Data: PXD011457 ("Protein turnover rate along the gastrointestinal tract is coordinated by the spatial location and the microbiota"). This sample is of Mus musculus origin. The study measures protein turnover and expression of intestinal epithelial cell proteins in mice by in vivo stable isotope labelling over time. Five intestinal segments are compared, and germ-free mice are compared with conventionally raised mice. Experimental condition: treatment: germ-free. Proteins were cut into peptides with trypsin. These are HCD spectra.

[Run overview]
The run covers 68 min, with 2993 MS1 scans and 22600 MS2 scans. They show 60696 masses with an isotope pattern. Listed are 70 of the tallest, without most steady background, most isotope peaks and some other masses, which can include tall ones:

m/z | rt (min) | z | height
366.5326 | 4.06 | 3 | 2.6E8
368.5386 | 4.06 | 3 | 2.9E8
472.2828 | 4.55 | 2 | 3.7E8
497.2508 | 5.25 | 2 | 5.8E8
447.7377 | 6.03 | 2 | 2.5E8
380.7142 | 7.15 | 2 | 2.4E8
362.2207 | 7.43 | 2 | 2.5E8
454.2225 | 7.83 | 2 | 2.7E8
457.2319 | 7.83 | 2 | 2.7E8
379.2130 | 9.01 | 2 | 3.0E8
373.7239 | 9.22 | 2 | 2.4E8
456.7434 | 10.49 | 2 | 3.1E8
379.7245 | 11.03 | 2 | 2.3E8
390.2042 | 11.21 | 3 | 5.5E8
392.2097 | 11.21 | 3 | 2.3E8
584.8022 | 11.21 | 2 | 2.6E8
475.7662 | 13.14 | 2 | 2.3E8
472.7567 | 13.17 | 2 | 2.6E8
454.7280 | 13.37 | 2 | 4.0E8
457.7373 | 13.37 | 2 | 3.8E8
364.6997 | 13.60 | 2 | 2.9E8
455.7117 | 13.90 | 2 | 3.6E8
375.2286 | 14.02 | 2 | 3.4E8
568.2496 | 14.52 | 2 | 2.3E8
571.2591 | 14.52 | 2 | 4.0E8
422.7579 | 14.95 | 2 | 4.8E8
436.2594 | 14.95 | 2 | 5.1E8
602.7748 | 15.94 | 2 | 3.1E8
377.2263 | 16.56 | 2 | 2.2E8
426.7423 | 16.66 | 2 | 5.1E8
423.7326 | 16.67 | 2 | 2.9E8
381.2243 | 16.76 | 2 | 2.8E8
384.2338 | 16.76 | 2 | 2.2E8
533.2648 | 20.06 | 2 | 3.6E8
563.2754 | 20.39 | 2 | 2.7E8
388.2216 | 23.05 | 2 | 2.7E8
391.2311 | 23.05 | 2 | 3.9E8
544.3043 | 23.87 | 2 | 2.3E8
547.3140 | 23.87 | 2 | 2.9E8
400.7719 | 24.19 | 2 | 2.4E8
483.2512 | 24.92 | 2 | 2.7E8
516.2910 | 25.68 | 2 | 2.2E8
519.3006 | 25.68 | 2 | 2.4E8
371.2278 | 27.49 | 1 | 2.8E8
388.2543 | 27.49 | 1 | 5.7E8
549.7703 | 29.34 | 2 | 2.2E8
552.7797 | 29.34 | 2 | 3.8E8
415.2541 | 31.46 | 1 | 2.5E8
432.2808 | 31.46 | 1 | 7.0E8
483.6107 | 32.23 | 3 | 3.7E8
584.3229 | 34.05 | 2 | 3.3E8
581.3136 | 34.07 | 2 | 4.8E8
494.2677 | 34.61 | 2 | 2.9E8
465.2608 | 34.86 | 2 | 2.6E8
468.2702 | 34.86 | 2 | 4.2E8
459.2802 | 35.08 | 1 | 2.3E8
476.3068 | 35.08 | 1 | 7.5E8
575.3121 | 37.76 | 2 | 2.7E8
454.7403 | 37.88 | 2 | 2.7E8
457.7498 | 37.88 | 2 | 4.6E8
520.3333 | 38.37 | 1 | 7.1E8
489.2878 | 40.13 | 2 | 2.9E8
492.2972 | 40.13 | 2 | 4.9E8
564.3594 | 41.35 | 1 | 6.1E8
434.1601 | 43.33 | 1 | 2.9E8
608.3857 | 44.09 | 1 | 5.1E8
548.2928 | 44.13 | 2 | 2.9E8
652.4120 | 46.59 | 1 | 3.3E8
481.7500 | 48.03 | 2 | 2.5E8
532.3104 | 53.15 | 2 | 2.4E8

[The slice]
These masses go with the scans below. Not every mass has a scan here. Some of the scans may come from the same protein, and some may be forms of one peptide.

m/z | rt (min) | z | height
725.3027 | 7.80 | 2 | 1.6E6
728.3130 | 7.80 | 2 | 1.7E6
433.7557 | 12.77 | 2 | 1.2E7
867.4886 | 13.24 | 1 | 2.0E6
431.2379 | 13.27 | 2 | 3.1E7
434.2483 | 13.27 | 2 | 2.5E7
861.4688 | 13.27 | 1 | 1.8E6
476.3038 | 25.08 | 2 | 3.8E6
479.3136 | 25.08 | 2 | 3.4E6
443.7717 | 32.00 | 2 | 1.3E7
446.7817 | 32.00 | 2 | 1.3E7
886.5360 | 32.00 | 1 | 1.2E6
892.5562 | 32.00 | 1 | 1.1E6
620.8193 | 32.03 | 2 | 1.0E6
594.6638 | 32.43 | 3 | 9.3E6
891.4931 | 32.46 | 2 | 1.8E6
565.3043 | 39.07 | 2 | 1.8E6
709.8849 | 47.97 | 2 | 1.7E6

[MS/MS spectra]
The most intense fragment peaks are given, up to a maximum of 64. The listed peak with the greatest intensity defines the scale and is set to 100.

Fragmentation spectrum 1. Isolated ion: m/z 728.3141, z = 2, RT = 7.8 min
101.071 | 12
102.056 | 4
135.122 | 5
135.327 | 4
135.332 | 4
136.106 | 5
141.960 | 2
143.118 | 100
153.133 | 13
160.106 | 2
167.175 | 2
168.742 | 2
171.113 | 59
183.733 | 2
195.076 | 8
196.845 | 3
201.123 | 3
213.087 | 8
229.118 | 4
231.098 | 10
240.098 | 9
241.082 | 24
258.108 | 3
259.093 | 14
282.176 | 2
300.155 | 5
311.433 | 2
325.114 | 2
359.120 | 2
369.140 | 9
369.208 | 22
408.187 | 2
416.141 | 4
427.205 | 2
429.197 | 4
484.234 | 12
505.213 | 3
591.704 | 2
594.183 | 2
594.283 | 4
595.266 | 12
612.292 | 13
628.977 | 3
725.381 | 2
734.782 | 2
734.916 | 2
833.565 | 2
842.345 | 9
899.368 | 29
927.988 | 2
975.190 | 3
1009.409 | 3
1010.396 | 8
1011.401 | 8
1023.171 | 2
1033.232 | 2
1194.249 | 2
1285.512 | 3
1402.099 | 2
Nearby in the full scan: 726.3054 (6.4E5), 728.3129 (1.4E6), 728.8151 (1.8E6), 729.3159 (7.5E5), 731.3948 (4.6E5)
Candidates, best first:
1) AVEEQGDDQDSEK[Label:13C(6)] (secure, 99%)
Protein: Heterogeneous nuclear ribonucleoprotein U-like protein 2 (Hnrnpul2, Q00PI9)
Ion assignments:
101.071	imm Q
102.056	imm E
135.122	y1-H2O
136.106	y1-NH3
143.118	a2
153.133	y1
171.113	b2
201.123	VE-CO internal
229.118	VE internal
231.098	EE-CO internal
240.098	EQ-H2O internal
241.082	EE-H2O internal
258.108	EQ internal
259.093	EE internal
282.176	y2
300.155	b3
359.120	DDQ internal
369.208	y3
416.141	QGDD internal
429.197	b4
484.234	y4
505.213	y9-H2O 2+
594.283	y5-H2O
595.266	y5-NH3
612.292	y5
842.345	y7
899.368	y8
1009.409	y9-H2O
1010.396	y9-NH3
1011.401	y9-NH3 isotope
1285.512	y11

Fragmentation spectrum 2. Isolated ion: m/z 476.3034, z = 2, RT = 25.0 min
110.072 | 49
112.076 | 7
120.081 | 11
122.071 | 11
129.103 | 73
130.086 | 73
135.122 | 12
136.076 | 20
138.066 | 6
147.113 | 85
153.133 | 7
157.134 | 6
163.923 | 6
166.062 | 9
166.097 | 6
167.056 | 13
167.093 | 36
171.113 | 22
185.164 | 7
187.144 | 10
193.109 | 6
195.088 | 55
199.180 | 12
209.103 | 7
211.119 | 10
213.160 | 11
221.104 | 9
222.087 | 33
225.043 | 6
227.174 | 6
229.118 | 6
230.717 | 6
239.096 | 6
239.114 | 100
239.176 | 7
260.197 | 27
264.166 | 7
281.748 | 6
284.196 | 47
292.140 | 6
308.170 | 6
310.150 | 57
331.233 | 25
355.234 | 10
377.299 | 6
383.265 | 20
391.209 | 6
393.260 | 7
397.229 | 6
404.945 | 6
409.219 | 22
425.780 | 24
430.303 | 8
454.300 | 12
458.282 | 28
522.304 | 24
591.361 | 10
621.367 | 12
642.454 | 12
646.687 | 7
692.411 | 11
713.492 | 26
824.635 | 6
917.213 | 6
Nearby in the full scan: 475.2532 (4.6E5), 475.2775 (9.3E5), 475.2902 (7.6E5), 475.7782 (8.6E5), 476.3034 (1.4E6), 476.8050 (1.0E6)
Candidates, best first:
1) THAVLVALK (secure, 99%)
Protein: Proteasome subunit alpha type-1 (Psma1, Q9R1P4)
Ion assignments:
110.072	imm H
129.103	y1-H2O
130.086	y1-NH3
147.113	y1
171.113	AV internal
185.164	VL-CO internal
209.103	HA internal
211.119	a2
213.160	VL internal
221.104	b2-H2O
239.114	b2
260.197	y2
284.196	AVL internal
292.140	b3-H2O
308.170	HAV internal
310.150	b3
331.233	y3
383.265	AVLV internal
391.209	b4-H2O
409.219	b4
425.780	y8 2+
430.303	y4
522.304	b5
621.367	b6
642.454	y6
692.411	b7
713.492	y7

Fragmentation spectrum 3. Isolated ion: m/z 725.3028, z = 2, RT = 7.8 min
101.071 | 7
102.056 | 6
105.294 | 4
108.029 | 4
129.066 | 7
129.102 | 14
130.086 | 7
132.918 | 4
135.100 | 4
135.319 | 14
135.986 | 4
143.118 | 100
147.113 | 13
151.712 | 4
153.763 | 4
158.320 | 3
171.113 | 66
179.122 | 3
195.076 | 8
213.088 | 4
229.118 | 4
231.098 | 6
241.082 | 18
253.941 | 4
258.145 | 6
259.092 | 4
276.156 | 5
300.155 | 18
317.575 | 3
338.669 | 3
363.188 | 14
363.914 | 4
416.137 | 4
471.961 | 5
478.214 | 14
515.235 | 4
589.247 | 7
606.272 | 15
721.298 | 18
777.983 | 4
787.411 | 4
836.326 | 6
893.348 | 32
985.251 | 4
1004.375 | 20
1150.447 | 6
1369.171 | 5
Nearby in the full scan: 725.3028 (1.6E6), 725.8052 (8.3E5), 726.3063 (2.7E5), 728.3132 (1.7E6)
Against scan 1, this peptide measures about 6.02 Da lighter. The peaks in common include that scan's b2 and b3. Moved by the same mass: that scan's y1 to 147.113, y2 to 276.156, y3 to 363.188, y4 to 478.214, y5 to 606.272.
Candidates, best first:
1) AVEEQGDDQDSEK (secure, 99%)
Protein: Heterogeneous nuclear ribonucleoprotein U-like protein 2 (Hnrnpul2, Q00PI9)
Ion assignments:
101.071	imm Q
102.056	imm E
129.102	y1-H2O
130.086	y1-NH3
143.118	a2
147.113	y1
171.113	b2
229.118	VE internal
231.098	EE-CO internal
241.082	EE-H2O internal
258.145	y2-H2O
259.092	EE internal
276.156	y2
300.155	b3
363.188	y3
478.214	y4
589.247	y5-NH3
606.272	y5
721.298	y6
836.326	y7
893.348	y8
1004.375	y9-NH3
1150.447	y10

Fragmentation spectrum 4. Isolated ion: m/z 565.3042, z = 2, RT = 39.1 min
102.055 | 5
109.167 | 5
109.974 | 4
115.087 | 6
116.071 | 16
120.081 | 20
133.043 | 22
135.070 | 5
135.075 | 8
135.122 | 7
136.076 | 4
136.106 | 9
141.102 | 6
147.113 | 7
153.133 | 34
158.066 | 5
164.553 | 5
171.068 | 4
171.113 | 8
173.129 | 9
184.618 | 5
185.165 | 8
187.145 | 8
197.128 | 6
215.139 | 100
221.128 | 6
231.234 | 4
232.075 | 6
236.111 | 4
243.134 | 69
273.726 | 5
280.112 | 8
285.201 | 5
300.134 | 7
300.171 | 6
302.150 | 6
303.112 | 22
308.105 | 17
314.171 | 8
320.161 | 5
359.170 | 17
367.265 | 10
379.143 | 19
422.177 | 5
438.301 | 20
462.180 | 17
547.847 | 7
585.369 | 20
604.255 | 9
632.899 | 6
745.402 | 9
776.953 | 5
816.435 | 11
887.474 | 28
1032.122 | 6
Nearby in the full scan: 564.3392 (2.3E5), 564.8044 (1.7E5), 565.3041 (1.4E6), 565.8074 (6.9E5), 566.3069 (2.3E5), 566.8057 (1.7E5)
Candidates, best first:
1) IEAAC[Carbamidomethyl]FATIK[Label:13C(6)] (secure, 99%)
Protein: Isocitrate dehydrogenase [NAD] subunit alpha, mitochondrial (Idh3a, Q9D6R2)
Ion assignments:
102.055	imm E
120.081	imm F
133.043	imm C(cam)
135.122	y1-H2O
136.106	y1-NH3
153.133	y1
215.139	a2
232.075	AC[Carbamidomethyl] internal
243.134	b2
280.112	C[Carbamidomethyl]F-CO internal
302.150	FAT-H2O internal
303.112	AAC[Carbamidomethyl] internal
308.105	C[Carbamidomethyl]F internal
314.171	b3
320.161	FAT internal
367.265	y3
379.143	AC[Carbamidomethyl]F internal
438.301	y4
585.369	y5
745.402	y6
816.435	y7
887.474	y8

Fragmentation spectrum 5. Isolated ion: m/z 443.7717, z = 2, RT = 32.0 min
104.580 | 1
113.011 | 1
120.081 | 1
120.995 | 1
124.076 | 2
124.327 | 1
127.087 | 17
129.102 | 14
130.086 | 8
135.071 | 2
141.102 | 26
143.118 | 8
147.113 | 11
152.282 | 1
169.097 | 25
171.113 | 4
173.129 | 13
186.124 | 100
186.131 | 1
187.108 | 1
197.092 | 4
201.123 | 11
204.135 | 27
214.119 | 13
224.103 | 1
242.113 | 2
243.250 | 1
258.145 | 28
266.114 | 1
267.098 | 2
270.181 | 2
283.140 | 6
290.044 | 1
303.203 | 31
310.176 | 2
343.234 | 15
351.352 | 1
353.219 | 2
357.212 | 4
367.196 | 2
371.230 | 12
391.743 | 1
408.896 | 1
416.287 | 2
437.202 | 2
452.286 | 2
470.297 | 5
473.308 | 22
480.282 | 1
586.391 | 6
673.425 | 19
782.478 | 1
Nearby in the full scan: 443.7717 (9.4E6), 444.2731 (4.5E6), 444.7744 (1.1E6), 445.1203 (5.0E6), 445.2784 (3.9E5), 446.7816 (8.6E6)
Candidates, best first:
1) NVSIGIVGK (secure, 99%)
Protein: Proteasome subunit alpha type-1 (Psma1, Q9R1P4)
Ion assignments:
129.102	y1-H2O
130.086	y1-NH3
143.118	IG-CO internal
147.113	y1
171.113	IG internal
173.129	SI-CO internal
186.124	a2
187.108	y2-NH3
197.092	b2-NH3
201.123	SI internal
204.135	y2
214.119	b2
258.145	SIG internal
270.181	GIV internal
283.140	b3-H2O
303.203	y3
357.212	VSIG internal
371.230	SIGI internal
416.287	y4
473.308	y5
586.391	y6
673.425	y7

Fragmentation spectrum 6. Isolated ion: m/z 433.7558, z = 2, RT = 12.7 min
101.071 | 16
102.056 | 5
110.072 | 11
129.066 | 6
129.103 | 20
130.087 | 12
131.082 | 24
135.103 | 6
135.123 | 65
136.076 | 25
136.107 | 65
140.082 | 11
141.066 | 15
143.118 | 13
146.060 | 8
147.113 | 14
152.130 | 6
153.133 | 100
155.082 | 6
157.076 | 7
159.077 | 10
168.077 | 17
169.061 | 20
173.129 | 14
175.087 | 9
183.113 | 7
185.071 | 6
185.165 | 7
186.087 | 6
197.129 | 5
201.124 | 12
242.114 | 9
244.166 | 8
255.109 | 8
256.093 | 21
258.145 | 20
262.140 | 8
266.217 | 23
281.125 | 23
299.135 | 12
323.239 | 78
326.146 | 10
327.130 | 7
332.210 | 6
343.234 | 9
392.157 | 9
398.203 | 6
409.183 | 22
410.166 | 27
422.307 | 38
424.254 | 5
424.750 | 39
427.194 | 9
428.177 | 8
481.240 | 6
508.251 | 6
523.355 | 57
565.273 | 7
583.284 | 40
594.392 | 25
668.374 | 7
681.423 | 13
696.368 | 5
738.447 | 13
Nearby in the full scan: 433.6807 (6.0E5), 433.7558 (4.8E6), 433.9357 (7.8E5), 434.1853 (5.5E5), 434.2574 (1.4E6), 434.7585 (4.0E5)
Candidates, best first:
1) QGSATVGLK[Label:13C(6)] (secure, 99%)
Protein: Proteasome subunit alpha type-1 (Psma1, Q9R1P4)
Ion assignments:
101.071	a1
131.082	SA-CO internal
135.123	y1-H2O
136.107	y1-NH3
141.066	SA-H2O internal
153.133	y1
159.077	SA internal
168.077	b2-H2O
169.061	b2-NH3
173.129	TV-CO internal
183.113	TV-H2O internal
186.087	b2
201.124	TV internal
255.109	b3-H2O
256.093	b3-NH3
258.145	TVG internal
266.217	y2
323.239	y3
326.146	b4-H2O
327.130	b4-NH3
332.210	y7-H2O 2+
422.307	y4
424.750	precursor-H2O 2+
427.194	b5-H2O
428.177	b5-NH3
523.355	y5
583.284	b7-H2O
594.392	y6
681.423	y7
696.368	b8-H2O
738.447	y8

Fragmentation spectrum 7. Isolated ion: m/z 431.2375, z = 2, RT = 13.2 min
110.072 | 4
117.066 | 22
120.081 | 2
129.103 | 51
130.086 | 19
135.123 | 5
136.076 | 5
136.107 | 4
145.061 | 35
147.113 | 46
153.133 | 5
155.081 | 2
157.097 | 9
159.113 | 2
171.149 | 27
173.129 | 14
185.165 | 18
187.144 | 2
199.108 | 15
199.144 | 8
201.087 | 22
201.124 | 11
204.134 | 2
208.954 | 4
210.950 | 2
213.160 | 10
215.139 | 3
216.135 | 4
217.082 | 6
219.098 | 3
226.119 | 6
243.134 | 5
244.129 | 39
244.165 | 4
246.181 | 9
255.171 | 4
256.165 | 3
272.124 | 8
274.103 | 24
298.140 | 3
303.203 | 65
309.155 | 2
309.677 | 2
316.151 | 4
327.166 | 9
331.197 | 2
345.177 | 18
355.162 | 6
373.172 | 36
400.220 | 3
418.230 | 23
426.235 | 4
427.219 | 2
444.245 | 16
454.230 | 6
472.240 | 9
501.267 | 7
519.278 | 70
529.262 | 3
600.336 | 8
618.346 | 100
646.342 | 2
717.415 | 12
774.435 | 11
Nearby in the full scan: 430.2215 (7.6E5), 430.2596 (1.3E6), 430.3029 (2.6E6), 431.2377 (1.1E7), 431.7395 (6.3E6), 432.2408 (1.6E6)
Candidates, best first:
1) SGVVTDGVK (secure, 99%)
Protein: Electron transfer flavoprotein subunit beta (Etfb, Q9DCW4)
Ion assignments:
117.066	a2
129.103	y1-H2O
130.086	y1-NH3
145.061	b2
147.113	y1
157.097	GV internal
171.149	VV-CO internal
173.129	VT-CO internal
199.144	VV internal
201.124	VT internal
216.135	a3
217.082	TD internal
226.119	b3-H2O
244.129	b3
246.181	y2
256.165	GVV internal
272.124	DGV internal
274.103	TDG internal
298.140	VTD-H2O internal
303.203	y3
309.677	y6 2+
316.151	VTD internal
373.172	VTDG internal
400.220	y4-H2O
418.230	y4
426.235	b5-H2O
444.245	b5
501.267	y5-H2O
519.278	y5
600.336	y6-H2O
618.346	y6
717.415	y7
774.435	y8

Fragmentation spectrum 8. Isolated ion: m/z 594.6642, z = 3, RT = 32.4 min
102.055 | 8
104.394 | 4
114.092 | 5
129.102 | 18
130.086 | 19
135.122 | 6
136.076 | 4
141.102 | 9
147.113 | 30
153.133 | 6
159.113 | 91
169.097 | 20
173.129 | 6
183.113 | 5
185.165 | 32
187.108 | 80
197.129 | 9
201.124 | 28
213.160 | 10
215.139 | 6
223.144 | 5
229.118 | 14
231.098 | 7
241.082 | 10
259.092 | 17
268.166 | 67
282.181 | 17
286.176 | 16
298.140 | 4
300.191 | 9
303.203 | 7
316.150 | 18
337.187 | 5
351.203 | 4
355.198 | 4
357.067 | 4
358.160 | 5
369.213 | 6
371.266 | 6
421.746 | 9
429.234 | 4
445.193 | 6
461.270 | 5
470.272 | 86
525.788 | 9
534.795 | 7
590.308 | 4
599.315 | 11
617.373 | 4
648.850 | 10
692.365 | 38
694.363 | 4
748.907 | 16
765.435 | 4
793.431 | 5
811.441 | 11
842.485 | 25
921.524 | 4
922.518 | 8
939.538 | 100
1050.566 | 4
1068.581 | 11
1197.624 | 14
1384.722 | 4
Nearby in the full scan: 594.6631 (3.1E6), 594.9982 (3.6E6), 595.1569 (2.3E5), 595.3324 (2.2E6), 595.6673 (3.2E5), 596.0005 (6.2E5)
Candidates, best first:
1) VSVISVEEPPQRSAGVK (secure, 99%)
Protein: Electron transfer flavoprotein subunit beta (Etfb, Q9DCW4)
Ion assignments:
102.055	imm E
129.102	y1-H2O
130.086	y1-NH3
147.113	y1
159.113	a2
169.097	b2-H2O
173.129	IS-CO internal
183.113	IS-H2O internal
185.165	VI-CO internal
187.108	b2
201.124	IS internal
213.160	VI internal
229.118	VE internal
231.098	EE-CO internal
241.082	EE-H2O internal
259.092	EE internal
268.166	b3-H2O
282.181	SVI-H2O internal
286.176	b3
298.140	SVE-H2O internal
300.191	SVI internal
303.203	y3
316.150	SVE internal
358.160	VEE internal
421.746	y8 2+
429.234	ISVE internal
445.193	SVEE internal
461.270	y5
470.272	y9 2+
525.788	y10-H2O 2+
534.795	y10 2+
590.308	y11-H2O 2+
599.315	y11 2+
617.373	y6
648.850	y12 2+
692.365	y13 2+
748.907	y14 2+
842.485	y8
921.524	y9-H2O
922.518	y9-NH3
939.538	y9
1050.566	y10-H2O
1068.581	y10
1197.624	y11

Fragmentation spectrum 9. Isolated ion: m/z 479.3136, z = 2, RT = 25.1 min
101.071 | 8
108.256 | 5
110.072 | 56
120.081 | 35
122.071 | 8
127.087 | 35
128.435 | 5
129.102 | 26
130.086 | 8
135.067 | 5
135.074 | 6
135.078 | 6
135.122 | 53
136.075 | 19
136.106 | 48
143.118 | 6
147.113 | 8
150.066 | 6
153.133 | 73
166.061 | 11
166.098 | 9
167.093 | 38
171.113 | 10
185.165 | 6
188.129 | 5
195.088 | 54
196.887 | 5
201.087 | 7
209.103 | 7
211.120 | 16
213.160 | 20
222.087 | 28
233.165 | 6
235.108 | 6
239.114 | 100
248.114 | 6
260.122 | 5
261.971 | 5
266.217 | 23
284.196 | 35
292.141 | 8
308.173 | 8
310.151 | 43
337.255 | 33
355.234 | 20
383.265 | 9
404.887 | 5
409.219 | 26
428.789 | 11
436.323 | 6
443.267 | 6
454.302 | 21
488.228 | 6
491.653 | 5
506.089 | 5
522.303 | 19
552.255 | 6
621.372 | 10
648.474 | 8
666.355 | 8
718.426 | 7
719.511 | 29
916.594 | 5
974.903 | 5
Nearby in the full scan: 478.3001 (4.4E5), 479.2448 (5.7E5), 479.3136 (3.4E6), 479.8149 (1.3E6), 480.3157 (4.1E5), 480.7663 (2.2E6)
Against scan 2, the neutral mass is about 6.02 Da heavier. Recurring here: that scan's b2, b3, b4, b5 and b6. Shifted by that mass: scan 2's y1 to 153.133, y2 to 266.217, y3 to 337.255, y4 to 436.323, y6 to 648.474.
Candidates, best first:
1) THAVLVALK[Label:13C(6)] (secure, 99%)
Protein: Proteasome subunit alpha type-1 (Psma1, Q9R1P4)
Ion assignments:
110.072	imm H
135.122	y1-H2O
136.106	y1-NH3
143.118	AV-CO internal
153.133	y1
171.113	AV internal
185.165	VL-CO internal
209.103	HA internal
211.120	a2
213.160	VL internal
239.114	b2
266.217	y2
284.196	AVL internal
292.141	b3-H2O
308.173	HAV internal
310.151	b3
337.255	y3
383.265	AVLV internal
409.219	b4
428.789	y8 2+
436.323	y4
522.303	b5
621.372	b6
648.474	y6
719.511	y7

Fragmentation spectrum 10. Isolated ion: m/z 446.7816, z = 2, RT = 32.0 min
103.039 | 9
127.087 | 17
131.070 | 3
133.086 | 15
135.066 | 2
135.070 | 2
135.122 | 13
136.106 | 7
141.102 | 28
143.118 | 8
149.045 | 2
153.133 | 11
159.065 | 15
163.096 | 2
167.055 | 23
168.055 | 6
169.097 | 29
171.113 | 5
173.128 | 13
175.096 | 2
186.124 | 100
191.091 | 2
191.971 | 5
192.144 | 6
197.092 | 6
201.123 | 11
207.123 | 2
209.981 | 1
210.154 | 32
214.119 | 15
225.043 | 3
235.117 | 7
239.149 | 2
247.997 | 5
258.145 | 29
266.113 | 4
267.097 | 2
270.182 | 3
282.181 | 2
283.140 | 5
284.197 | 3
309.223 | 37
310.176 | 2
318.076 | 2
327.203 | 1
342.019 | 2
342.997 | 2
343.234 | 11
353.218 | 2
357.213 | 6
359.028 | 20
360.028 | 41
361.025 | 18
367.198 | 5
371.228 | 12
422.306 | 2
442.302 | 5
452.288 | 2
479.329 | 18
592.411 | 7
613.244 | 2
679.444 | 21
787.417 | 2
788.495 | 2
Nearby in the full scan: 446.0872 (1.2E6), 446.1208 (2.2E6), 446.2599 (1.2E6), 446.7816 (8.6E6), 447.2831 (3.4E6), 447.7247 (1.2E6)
Compared with scan 5, this peptide measures about 6.02 Da heavier. The peaks in common include that scan's b2. Moved by the same mass: that scan's y1 to 153.133, y2 to 210.154, y3 to 309.223, y4 to 422.306, y5 to 479.329.
Candidates, best first:
1) NVSIGIVGK[Label:13C(6)] (secure, 99%)
Protein: Proteasome subunit alpha type-1 (Psma1, Q9R1P4)
Ion assignments:
135.122	y1-H2O
136.106	y1-NH3
153.133	y1
186.124	a2
192.144	y2-H2O
197.092	b2-NH3
210.154	y2
214.119	b2
258.145	SIG internal
270.182	GIV internal
283.140	b3-H2O
284.197	IGI internal
309.223	y3
327.203	GIVG internal
357.213	VSIG internal
371.228	SIGI internal
422.306	y4
479.329	y5
592.411	y6
679.444	y7

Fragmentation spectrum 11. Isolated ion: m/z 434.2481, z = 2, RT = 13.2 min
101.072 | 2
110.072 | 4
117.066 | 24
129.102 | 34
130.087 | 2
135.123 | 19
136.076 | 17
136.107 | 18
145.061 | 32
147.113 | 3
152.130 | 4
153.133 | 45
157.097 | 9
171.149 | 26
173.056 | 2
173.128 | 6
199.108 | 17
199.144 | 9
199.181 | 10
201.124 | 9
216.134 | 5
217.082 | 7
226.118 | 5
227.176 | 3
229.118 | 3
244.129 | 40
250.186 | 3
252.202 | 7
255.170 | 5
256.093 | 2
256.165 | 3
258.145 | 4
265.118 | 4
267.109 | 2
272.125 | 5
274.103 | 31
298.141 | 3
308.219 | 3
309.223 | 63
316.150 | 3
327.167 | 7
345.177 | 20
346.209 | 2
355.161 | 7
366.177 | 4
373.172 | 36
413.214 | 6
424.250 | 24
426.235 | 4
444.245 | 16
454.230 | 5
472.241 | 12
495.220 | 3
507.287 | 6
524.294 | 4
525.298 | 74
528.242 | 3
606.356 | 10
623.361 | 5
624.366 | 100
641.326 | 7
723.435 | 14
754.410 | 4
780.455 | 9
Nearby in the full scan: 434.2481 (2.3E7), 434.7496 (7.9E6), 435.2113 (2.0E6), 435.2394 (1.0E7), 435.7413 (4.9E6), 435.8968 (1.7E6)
Against scan 7, this peptide measures about 6.02 Da heavier. The peaks in common include that scan's b2, b3 and b5. Moved by the same mass: that scan's y1 to 153.133, y2 to 252.202, y3 to 309.223, y4 to 424.250, y5 to 525.298.
Candidates, best first:
1) SGVVTDGVK[Label:13C(6)] (secure, 99%)
Protein: Electron transfer flavoprotein subunit beta (Etfb, Q9DCW4)
Ion assignments:
117.066	a2
129.102	GV-CO internal
135.123	y1-H2O
136.107	y1-NH3
145.061	b2
153.133	y1
157.097	GV internal
171.149	VV-CO internal
173.056	DG internal
173.128	VT-CO internal
199.144	VV internal
201.124	VT internal
216.134	a3
217.082	TD internal
226.118	b3-H2O
244.129	b3
252.202	y2
256.093	TDG-H2O internal
256.165	GVV internal
272.125	DGV internal
274.103	TDG internal
298.141	VTD-H2O internal
309.223	y3
316.150	VTD internal
373.172	VTDG internal
424.250	y4
426.235	b5-H2O
444.245	b5
507.287	y5-H2O
525.298	y5
606.356	y6-H2O
624.366	y6
723.435	y7
780.455	y8

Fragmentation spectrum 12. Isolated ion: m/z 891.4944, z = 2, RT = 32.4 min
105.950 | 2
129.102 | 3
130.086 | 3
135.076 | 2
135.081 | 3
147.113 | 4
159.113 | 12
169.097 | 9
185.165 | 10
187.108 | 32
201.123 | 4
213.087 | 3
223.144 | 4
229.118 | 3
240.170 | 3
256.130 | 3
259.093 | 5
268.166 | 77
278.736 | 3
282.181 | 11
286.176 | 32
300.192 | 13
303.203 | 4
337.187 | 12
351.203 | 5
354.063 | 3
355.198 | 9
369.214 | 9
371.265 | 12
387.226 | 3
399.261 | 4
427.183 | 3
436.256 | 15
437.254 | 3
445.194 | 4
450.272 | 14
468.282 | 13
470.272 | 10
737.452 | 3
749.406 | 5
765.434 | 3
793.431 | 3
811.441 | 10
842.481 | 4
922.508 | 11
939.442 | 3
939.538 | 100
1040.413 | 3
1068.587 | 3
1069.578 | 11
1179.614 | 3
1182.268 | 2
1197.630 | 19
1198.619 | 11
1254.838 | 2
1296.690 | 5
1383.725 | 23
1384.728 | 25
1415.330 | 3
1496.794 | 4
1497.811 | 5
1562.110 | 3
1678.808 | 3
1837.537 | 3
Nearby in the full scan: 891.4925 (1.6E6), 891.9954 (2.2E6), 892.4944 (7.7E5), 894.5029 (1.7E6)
Same neutral mass as scan 8, in a different charge state and at about the same time. The peaks in common include scan 8's b3, y1, y3, y8, y9, y9 2+, y10 and y11.
Candidates, best first:
1) VSVISVEEPPQRSAGVK (secure, 99%)
Protein: Electron transfer flavoprotein subunit beta (Etfb, Q9DCW4)
Ion assignments:
129.102	y1-H2O
130.086	y1-NH3
147.113	y1
159.113	a2
169.097	b2-H2O
187.108	b2
201.123	IS internal
229.118	VE internal
259.093	EE internal
268.166	b3-H2O
282.181	SVI-H2O internal
286.176	b3
300.192	SVI internal
303.203	y3
371.265	a4
387.226	SVIS internal
399.261	b4
445.194	SVEE internal
468.282	b5-H2O
470.272	y9 2+
842.481	y8
922.508	y9-NH3
939.538	y9
1068.587	y10
1179.614	y11-H2O
1197.630	y11
1296.690	y12
1383.725	y13
1384.728	y13 isotope

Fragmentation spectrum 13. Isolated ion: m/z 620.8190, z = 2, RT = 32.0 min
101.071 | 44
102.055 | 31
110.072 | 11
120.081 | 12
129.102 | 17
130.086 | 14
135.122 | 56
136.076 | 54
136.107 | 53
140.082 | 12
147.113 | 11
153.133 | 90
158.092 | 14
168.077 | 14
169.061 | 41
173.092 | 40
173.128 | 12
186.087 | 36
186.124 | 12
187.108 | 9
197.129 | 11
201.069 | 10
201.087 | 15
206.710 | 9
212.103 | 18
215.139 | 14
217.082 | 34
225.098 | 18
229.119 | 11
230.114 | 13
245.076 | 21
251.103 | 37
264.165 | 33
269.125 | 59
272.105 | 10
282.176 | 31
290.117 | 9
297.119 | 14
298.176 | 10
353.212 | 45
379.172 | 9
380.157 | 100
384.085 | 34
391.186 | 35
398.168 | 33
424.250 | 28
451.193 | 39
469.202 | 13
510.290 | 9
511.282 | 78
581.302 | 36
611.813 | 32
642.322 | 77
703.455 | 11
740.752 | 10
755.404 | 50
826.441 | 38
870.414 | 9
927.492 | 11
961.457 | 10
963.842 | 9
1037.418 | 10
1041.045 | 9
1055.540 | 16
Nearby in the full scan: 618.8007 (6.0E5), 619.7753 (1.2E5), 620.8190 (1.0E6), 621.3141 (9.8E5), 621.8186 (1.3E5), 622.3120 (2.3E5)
Candidates, best first:
1) QGGATALMSAAEK[Label:13C(6)] (secure, 99%)
Protein: 2-5A-dependent ribonuclease (Rnasel, Q05921)
Ion assignments:
101.071	a1
102.055	imm E
135.122	y1-H2O
136.107	y1-NH3
153.133	y1
158.092	a2
168.077	b2-H2O
169.061	b2-NH3
173.092	AT internal
186.087	b2
201.087	AE internal
212.103	GAT-H2O internal
225.098	b3-H2O
230.114	GAT internal
264.165	y2-H2O
272.105	MSA-H2O internal
282.176	y2
290.117	MSA internal
297.119	b4-NH3
353.212	y3
398.168	b5-NH3
424.250	y4
469.202	b6-NH3
511.282	y5
581.302	b7-H2O
611.813	precursor-H2O 2+
642.322	y6
755.404	y7
826.441	y8
870.414	b10-H2O
927.492	y9
1055.540	y11

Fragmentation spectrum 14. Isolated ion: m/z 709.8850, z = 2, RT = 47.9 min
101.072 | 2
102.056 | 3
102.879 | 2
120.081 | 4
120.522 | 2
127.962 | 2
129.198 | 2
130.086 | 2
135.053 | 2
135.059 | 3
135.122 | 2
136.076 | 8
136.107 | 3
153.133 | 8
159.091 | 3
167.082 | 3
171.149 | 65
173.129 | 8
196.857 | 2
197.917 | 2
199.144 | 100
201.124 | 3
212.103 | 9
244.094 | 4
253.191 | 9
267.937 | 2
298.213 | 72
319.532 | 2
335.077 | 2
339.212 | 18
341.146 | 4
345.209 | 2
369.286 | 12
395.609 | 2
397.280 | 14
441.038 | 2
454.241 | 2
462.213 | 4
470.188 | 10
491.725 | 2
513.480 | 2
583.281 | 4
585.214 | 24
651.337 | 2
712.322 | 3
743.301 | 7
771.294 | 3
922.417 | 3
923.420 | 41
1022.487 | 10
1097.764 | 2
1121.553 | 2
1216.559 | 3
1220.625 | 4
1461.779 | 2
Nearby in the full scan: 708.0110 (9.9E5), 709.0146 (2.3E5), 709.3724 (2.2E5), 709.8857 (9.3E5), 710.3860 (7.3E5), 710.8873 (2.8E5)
Candidates, best first:
1) VVVVVPNEEDWK[Label:13C(6)] (secure, 99%)
Protein: Heterogeneous nuclear ribonucleoprotein U-like protein 2 (Hnrnpul2, Q00PI9)
Ion assignments:
102.056	imm E
135.122	y1-H2O
136.107	y1-NH3
153.133	y1
159.091	imm W
171.149	a2
199.144	b2
212.103	PN internal
244.094	NE internal
298.213	b3
339.212	y2
341.146	PNE internal
369.286	a4
397.280	b4
454.241	y3
462.213	y7 2+
470.188	PNEE internal
583.281	y4
585.214	PNEED internal
712.322	y5
771.294	PNEEDW internal
923.420	y7
1022.487	y8
1121.553	y9
1220.625	y10

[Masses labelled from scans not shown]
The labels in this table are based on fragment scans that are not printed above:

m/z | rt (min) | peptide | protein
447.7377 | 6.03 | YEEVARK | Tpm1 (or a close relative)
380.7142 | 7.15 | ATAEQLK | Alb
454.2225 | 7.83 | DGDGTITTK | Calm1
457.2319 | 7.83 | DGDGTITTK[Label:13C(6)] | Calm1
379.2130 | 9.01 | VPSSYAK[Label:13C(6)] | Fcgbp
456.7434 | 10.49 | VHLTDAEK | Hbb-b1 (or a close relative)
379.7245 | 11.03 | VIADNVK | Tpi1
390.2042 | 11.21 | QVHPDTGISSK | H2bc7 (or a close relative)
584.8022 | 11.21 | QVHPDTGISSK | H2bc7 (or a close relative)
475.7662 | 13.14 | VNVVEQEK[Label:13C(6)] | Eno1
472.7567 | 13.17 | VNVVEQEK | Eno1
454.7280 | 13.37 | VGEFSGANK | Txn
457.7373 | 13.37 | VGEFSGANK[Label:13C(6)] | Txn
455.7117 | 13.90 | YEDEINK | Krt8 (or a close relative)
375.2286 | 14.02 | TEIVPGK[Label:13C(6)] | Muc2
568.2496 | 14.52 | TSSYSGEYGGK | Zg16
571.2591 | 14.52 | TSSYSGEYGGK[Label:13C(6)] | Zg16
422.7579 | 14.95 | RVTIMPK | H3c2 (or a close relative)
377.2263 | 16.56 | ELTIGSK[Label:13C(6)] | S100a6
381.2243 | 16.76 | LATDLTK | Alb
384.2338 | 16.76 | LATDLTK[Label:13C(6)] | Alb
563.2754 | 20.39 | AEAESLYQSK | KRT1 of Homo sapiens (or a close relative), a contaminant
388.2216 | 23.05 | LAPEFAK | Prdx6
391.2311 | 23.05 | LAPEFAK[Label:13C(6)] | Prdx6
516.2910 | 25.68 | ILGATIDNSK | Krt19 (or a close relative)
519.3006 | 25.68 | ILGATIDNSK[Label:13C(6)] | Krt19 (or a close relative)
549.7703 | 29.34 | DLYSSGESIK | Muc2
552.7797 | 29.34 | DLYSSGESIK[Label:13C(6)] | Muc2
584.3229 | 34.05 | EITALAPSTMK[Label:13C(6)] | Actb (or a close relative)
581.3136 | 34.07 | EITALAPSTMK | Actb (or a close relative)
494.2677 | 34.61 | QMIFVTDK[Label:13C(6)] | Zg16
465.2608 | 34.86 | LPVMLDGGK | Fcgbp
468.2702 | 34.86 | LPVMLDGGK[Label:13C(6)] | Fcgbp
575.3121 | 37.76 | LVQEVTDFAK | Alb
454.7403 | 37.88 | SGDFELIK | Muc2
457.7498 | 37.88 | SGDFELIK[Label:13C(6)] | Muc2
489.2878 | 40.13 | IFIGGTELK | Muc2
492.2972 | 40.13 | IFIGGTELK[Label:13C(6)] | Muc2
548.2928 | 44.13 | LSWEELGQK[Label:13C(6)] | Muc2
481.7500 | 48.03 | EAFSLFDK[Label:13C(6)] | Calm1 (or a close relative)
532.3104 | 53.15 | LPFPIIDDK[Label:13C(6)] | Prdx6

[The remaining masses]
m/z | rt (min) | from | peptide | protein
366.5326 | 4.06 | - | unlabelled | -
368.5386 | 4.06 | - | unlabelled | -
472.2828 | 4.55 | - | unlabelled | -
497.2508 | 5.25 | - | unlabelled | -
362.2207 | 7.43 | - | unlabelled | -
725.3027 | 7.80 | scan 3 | AVEEQGDDQDSEK | Hnrnpul2
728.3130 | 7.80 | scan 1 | AVEEQGDDQDSEK[Label:13C(6)] | Hnrnpul2
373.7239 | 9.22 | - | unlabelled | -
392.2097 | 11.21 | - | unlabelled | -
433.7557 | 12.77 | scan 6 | QGSATVGLK[Label:13C(6)] | Psma1
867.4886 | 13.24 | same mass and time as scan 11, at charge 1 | SGVVTDGVK[Label:13C(6)] | Etfb
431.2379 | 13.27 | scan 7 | SGVVTDGVK | Etfb
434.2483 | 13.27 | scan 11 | SGVVTDGVK[Label:13C(6)] | Etfb
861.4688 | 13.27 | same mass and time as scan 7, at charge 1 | SGVVTDGVK | Etfb
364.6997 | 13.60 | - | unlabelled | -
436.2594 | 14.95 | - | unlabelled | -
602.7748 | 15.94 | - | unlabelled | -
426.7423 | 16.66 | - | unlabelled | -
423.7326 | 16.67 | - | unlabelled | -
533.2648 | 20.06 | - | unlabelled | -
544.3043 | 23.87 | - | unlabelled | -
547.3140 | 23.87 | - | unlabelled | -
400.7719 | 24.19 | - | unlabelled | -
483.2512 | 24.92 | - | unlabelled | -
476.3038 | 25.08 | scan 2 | THAVLVALK | Psma1
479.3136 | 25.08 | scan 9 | THAVLVALK[Label:13C(6)] | Psma1
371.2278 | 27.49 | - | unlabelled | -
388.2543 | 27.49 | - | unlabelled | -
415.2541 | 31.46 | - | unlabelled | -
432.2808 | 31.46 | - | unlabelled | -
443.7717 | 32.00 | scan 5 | NVSIGIVGK | Psma1
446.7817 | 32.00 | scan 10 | NVSIGIVGK[Label:13C(6)] | Psma1
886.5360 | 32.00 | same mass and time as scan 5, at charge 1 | NVSIGIVGK | Psma1
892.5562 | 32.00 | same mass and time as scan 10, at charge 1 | NVSIGIVGK[Label:13C(6)] | Psma1
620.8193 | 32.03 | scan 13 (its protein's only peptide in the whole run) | QGGATALMSAAEK[Label:13C(6)] | Rnasel (rests on one peptide)
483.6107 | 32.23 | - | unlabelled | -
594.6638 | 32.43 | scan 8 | VSVISVEEPPQRSAGVK | Etfb
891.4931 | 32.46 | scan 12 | VSVISVEEPPQRSAGVK | Etfb
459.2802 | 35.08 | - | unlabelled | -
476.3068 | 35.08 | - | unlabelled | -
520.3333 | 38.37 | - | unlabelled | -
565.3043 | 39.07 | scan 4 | IEAAC[Carbamidomethyl]FATIK[Label:13C(6)] | Idh3a
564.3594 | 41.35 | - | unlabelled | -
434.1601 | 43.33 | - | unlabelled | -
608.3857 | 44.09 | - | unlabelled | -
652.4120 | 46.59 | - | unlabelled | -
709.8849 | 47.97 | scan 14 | VVVVVPNEEDWK[Label:13C(6)] | Hnrnpul2

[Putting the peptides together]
- Scans 1, 3 and 14: 2 peptides of Heterogeneous nuclear ribonucleoprotein U-like protein 2 (Hnrnpul2, Q00PI9). These scans cover residues 173-185 and 557-568 of its 745 residues.
- Scans 2, 5, 6, 9 and 10: 3 peptides of Proteasome subunit alpha type-1 (Psma1, Q9R1P4). These scans cover residues 31-39, 42-50 and 209-217 of its 263 residues.
- Scans 7, 8, 11 and 12: 2 peptides of Electron transfer flavoprotein subunit beta (Etfb, Q9DCW4). These scans cover residues 27-35 and 222-238 of its 255 residues.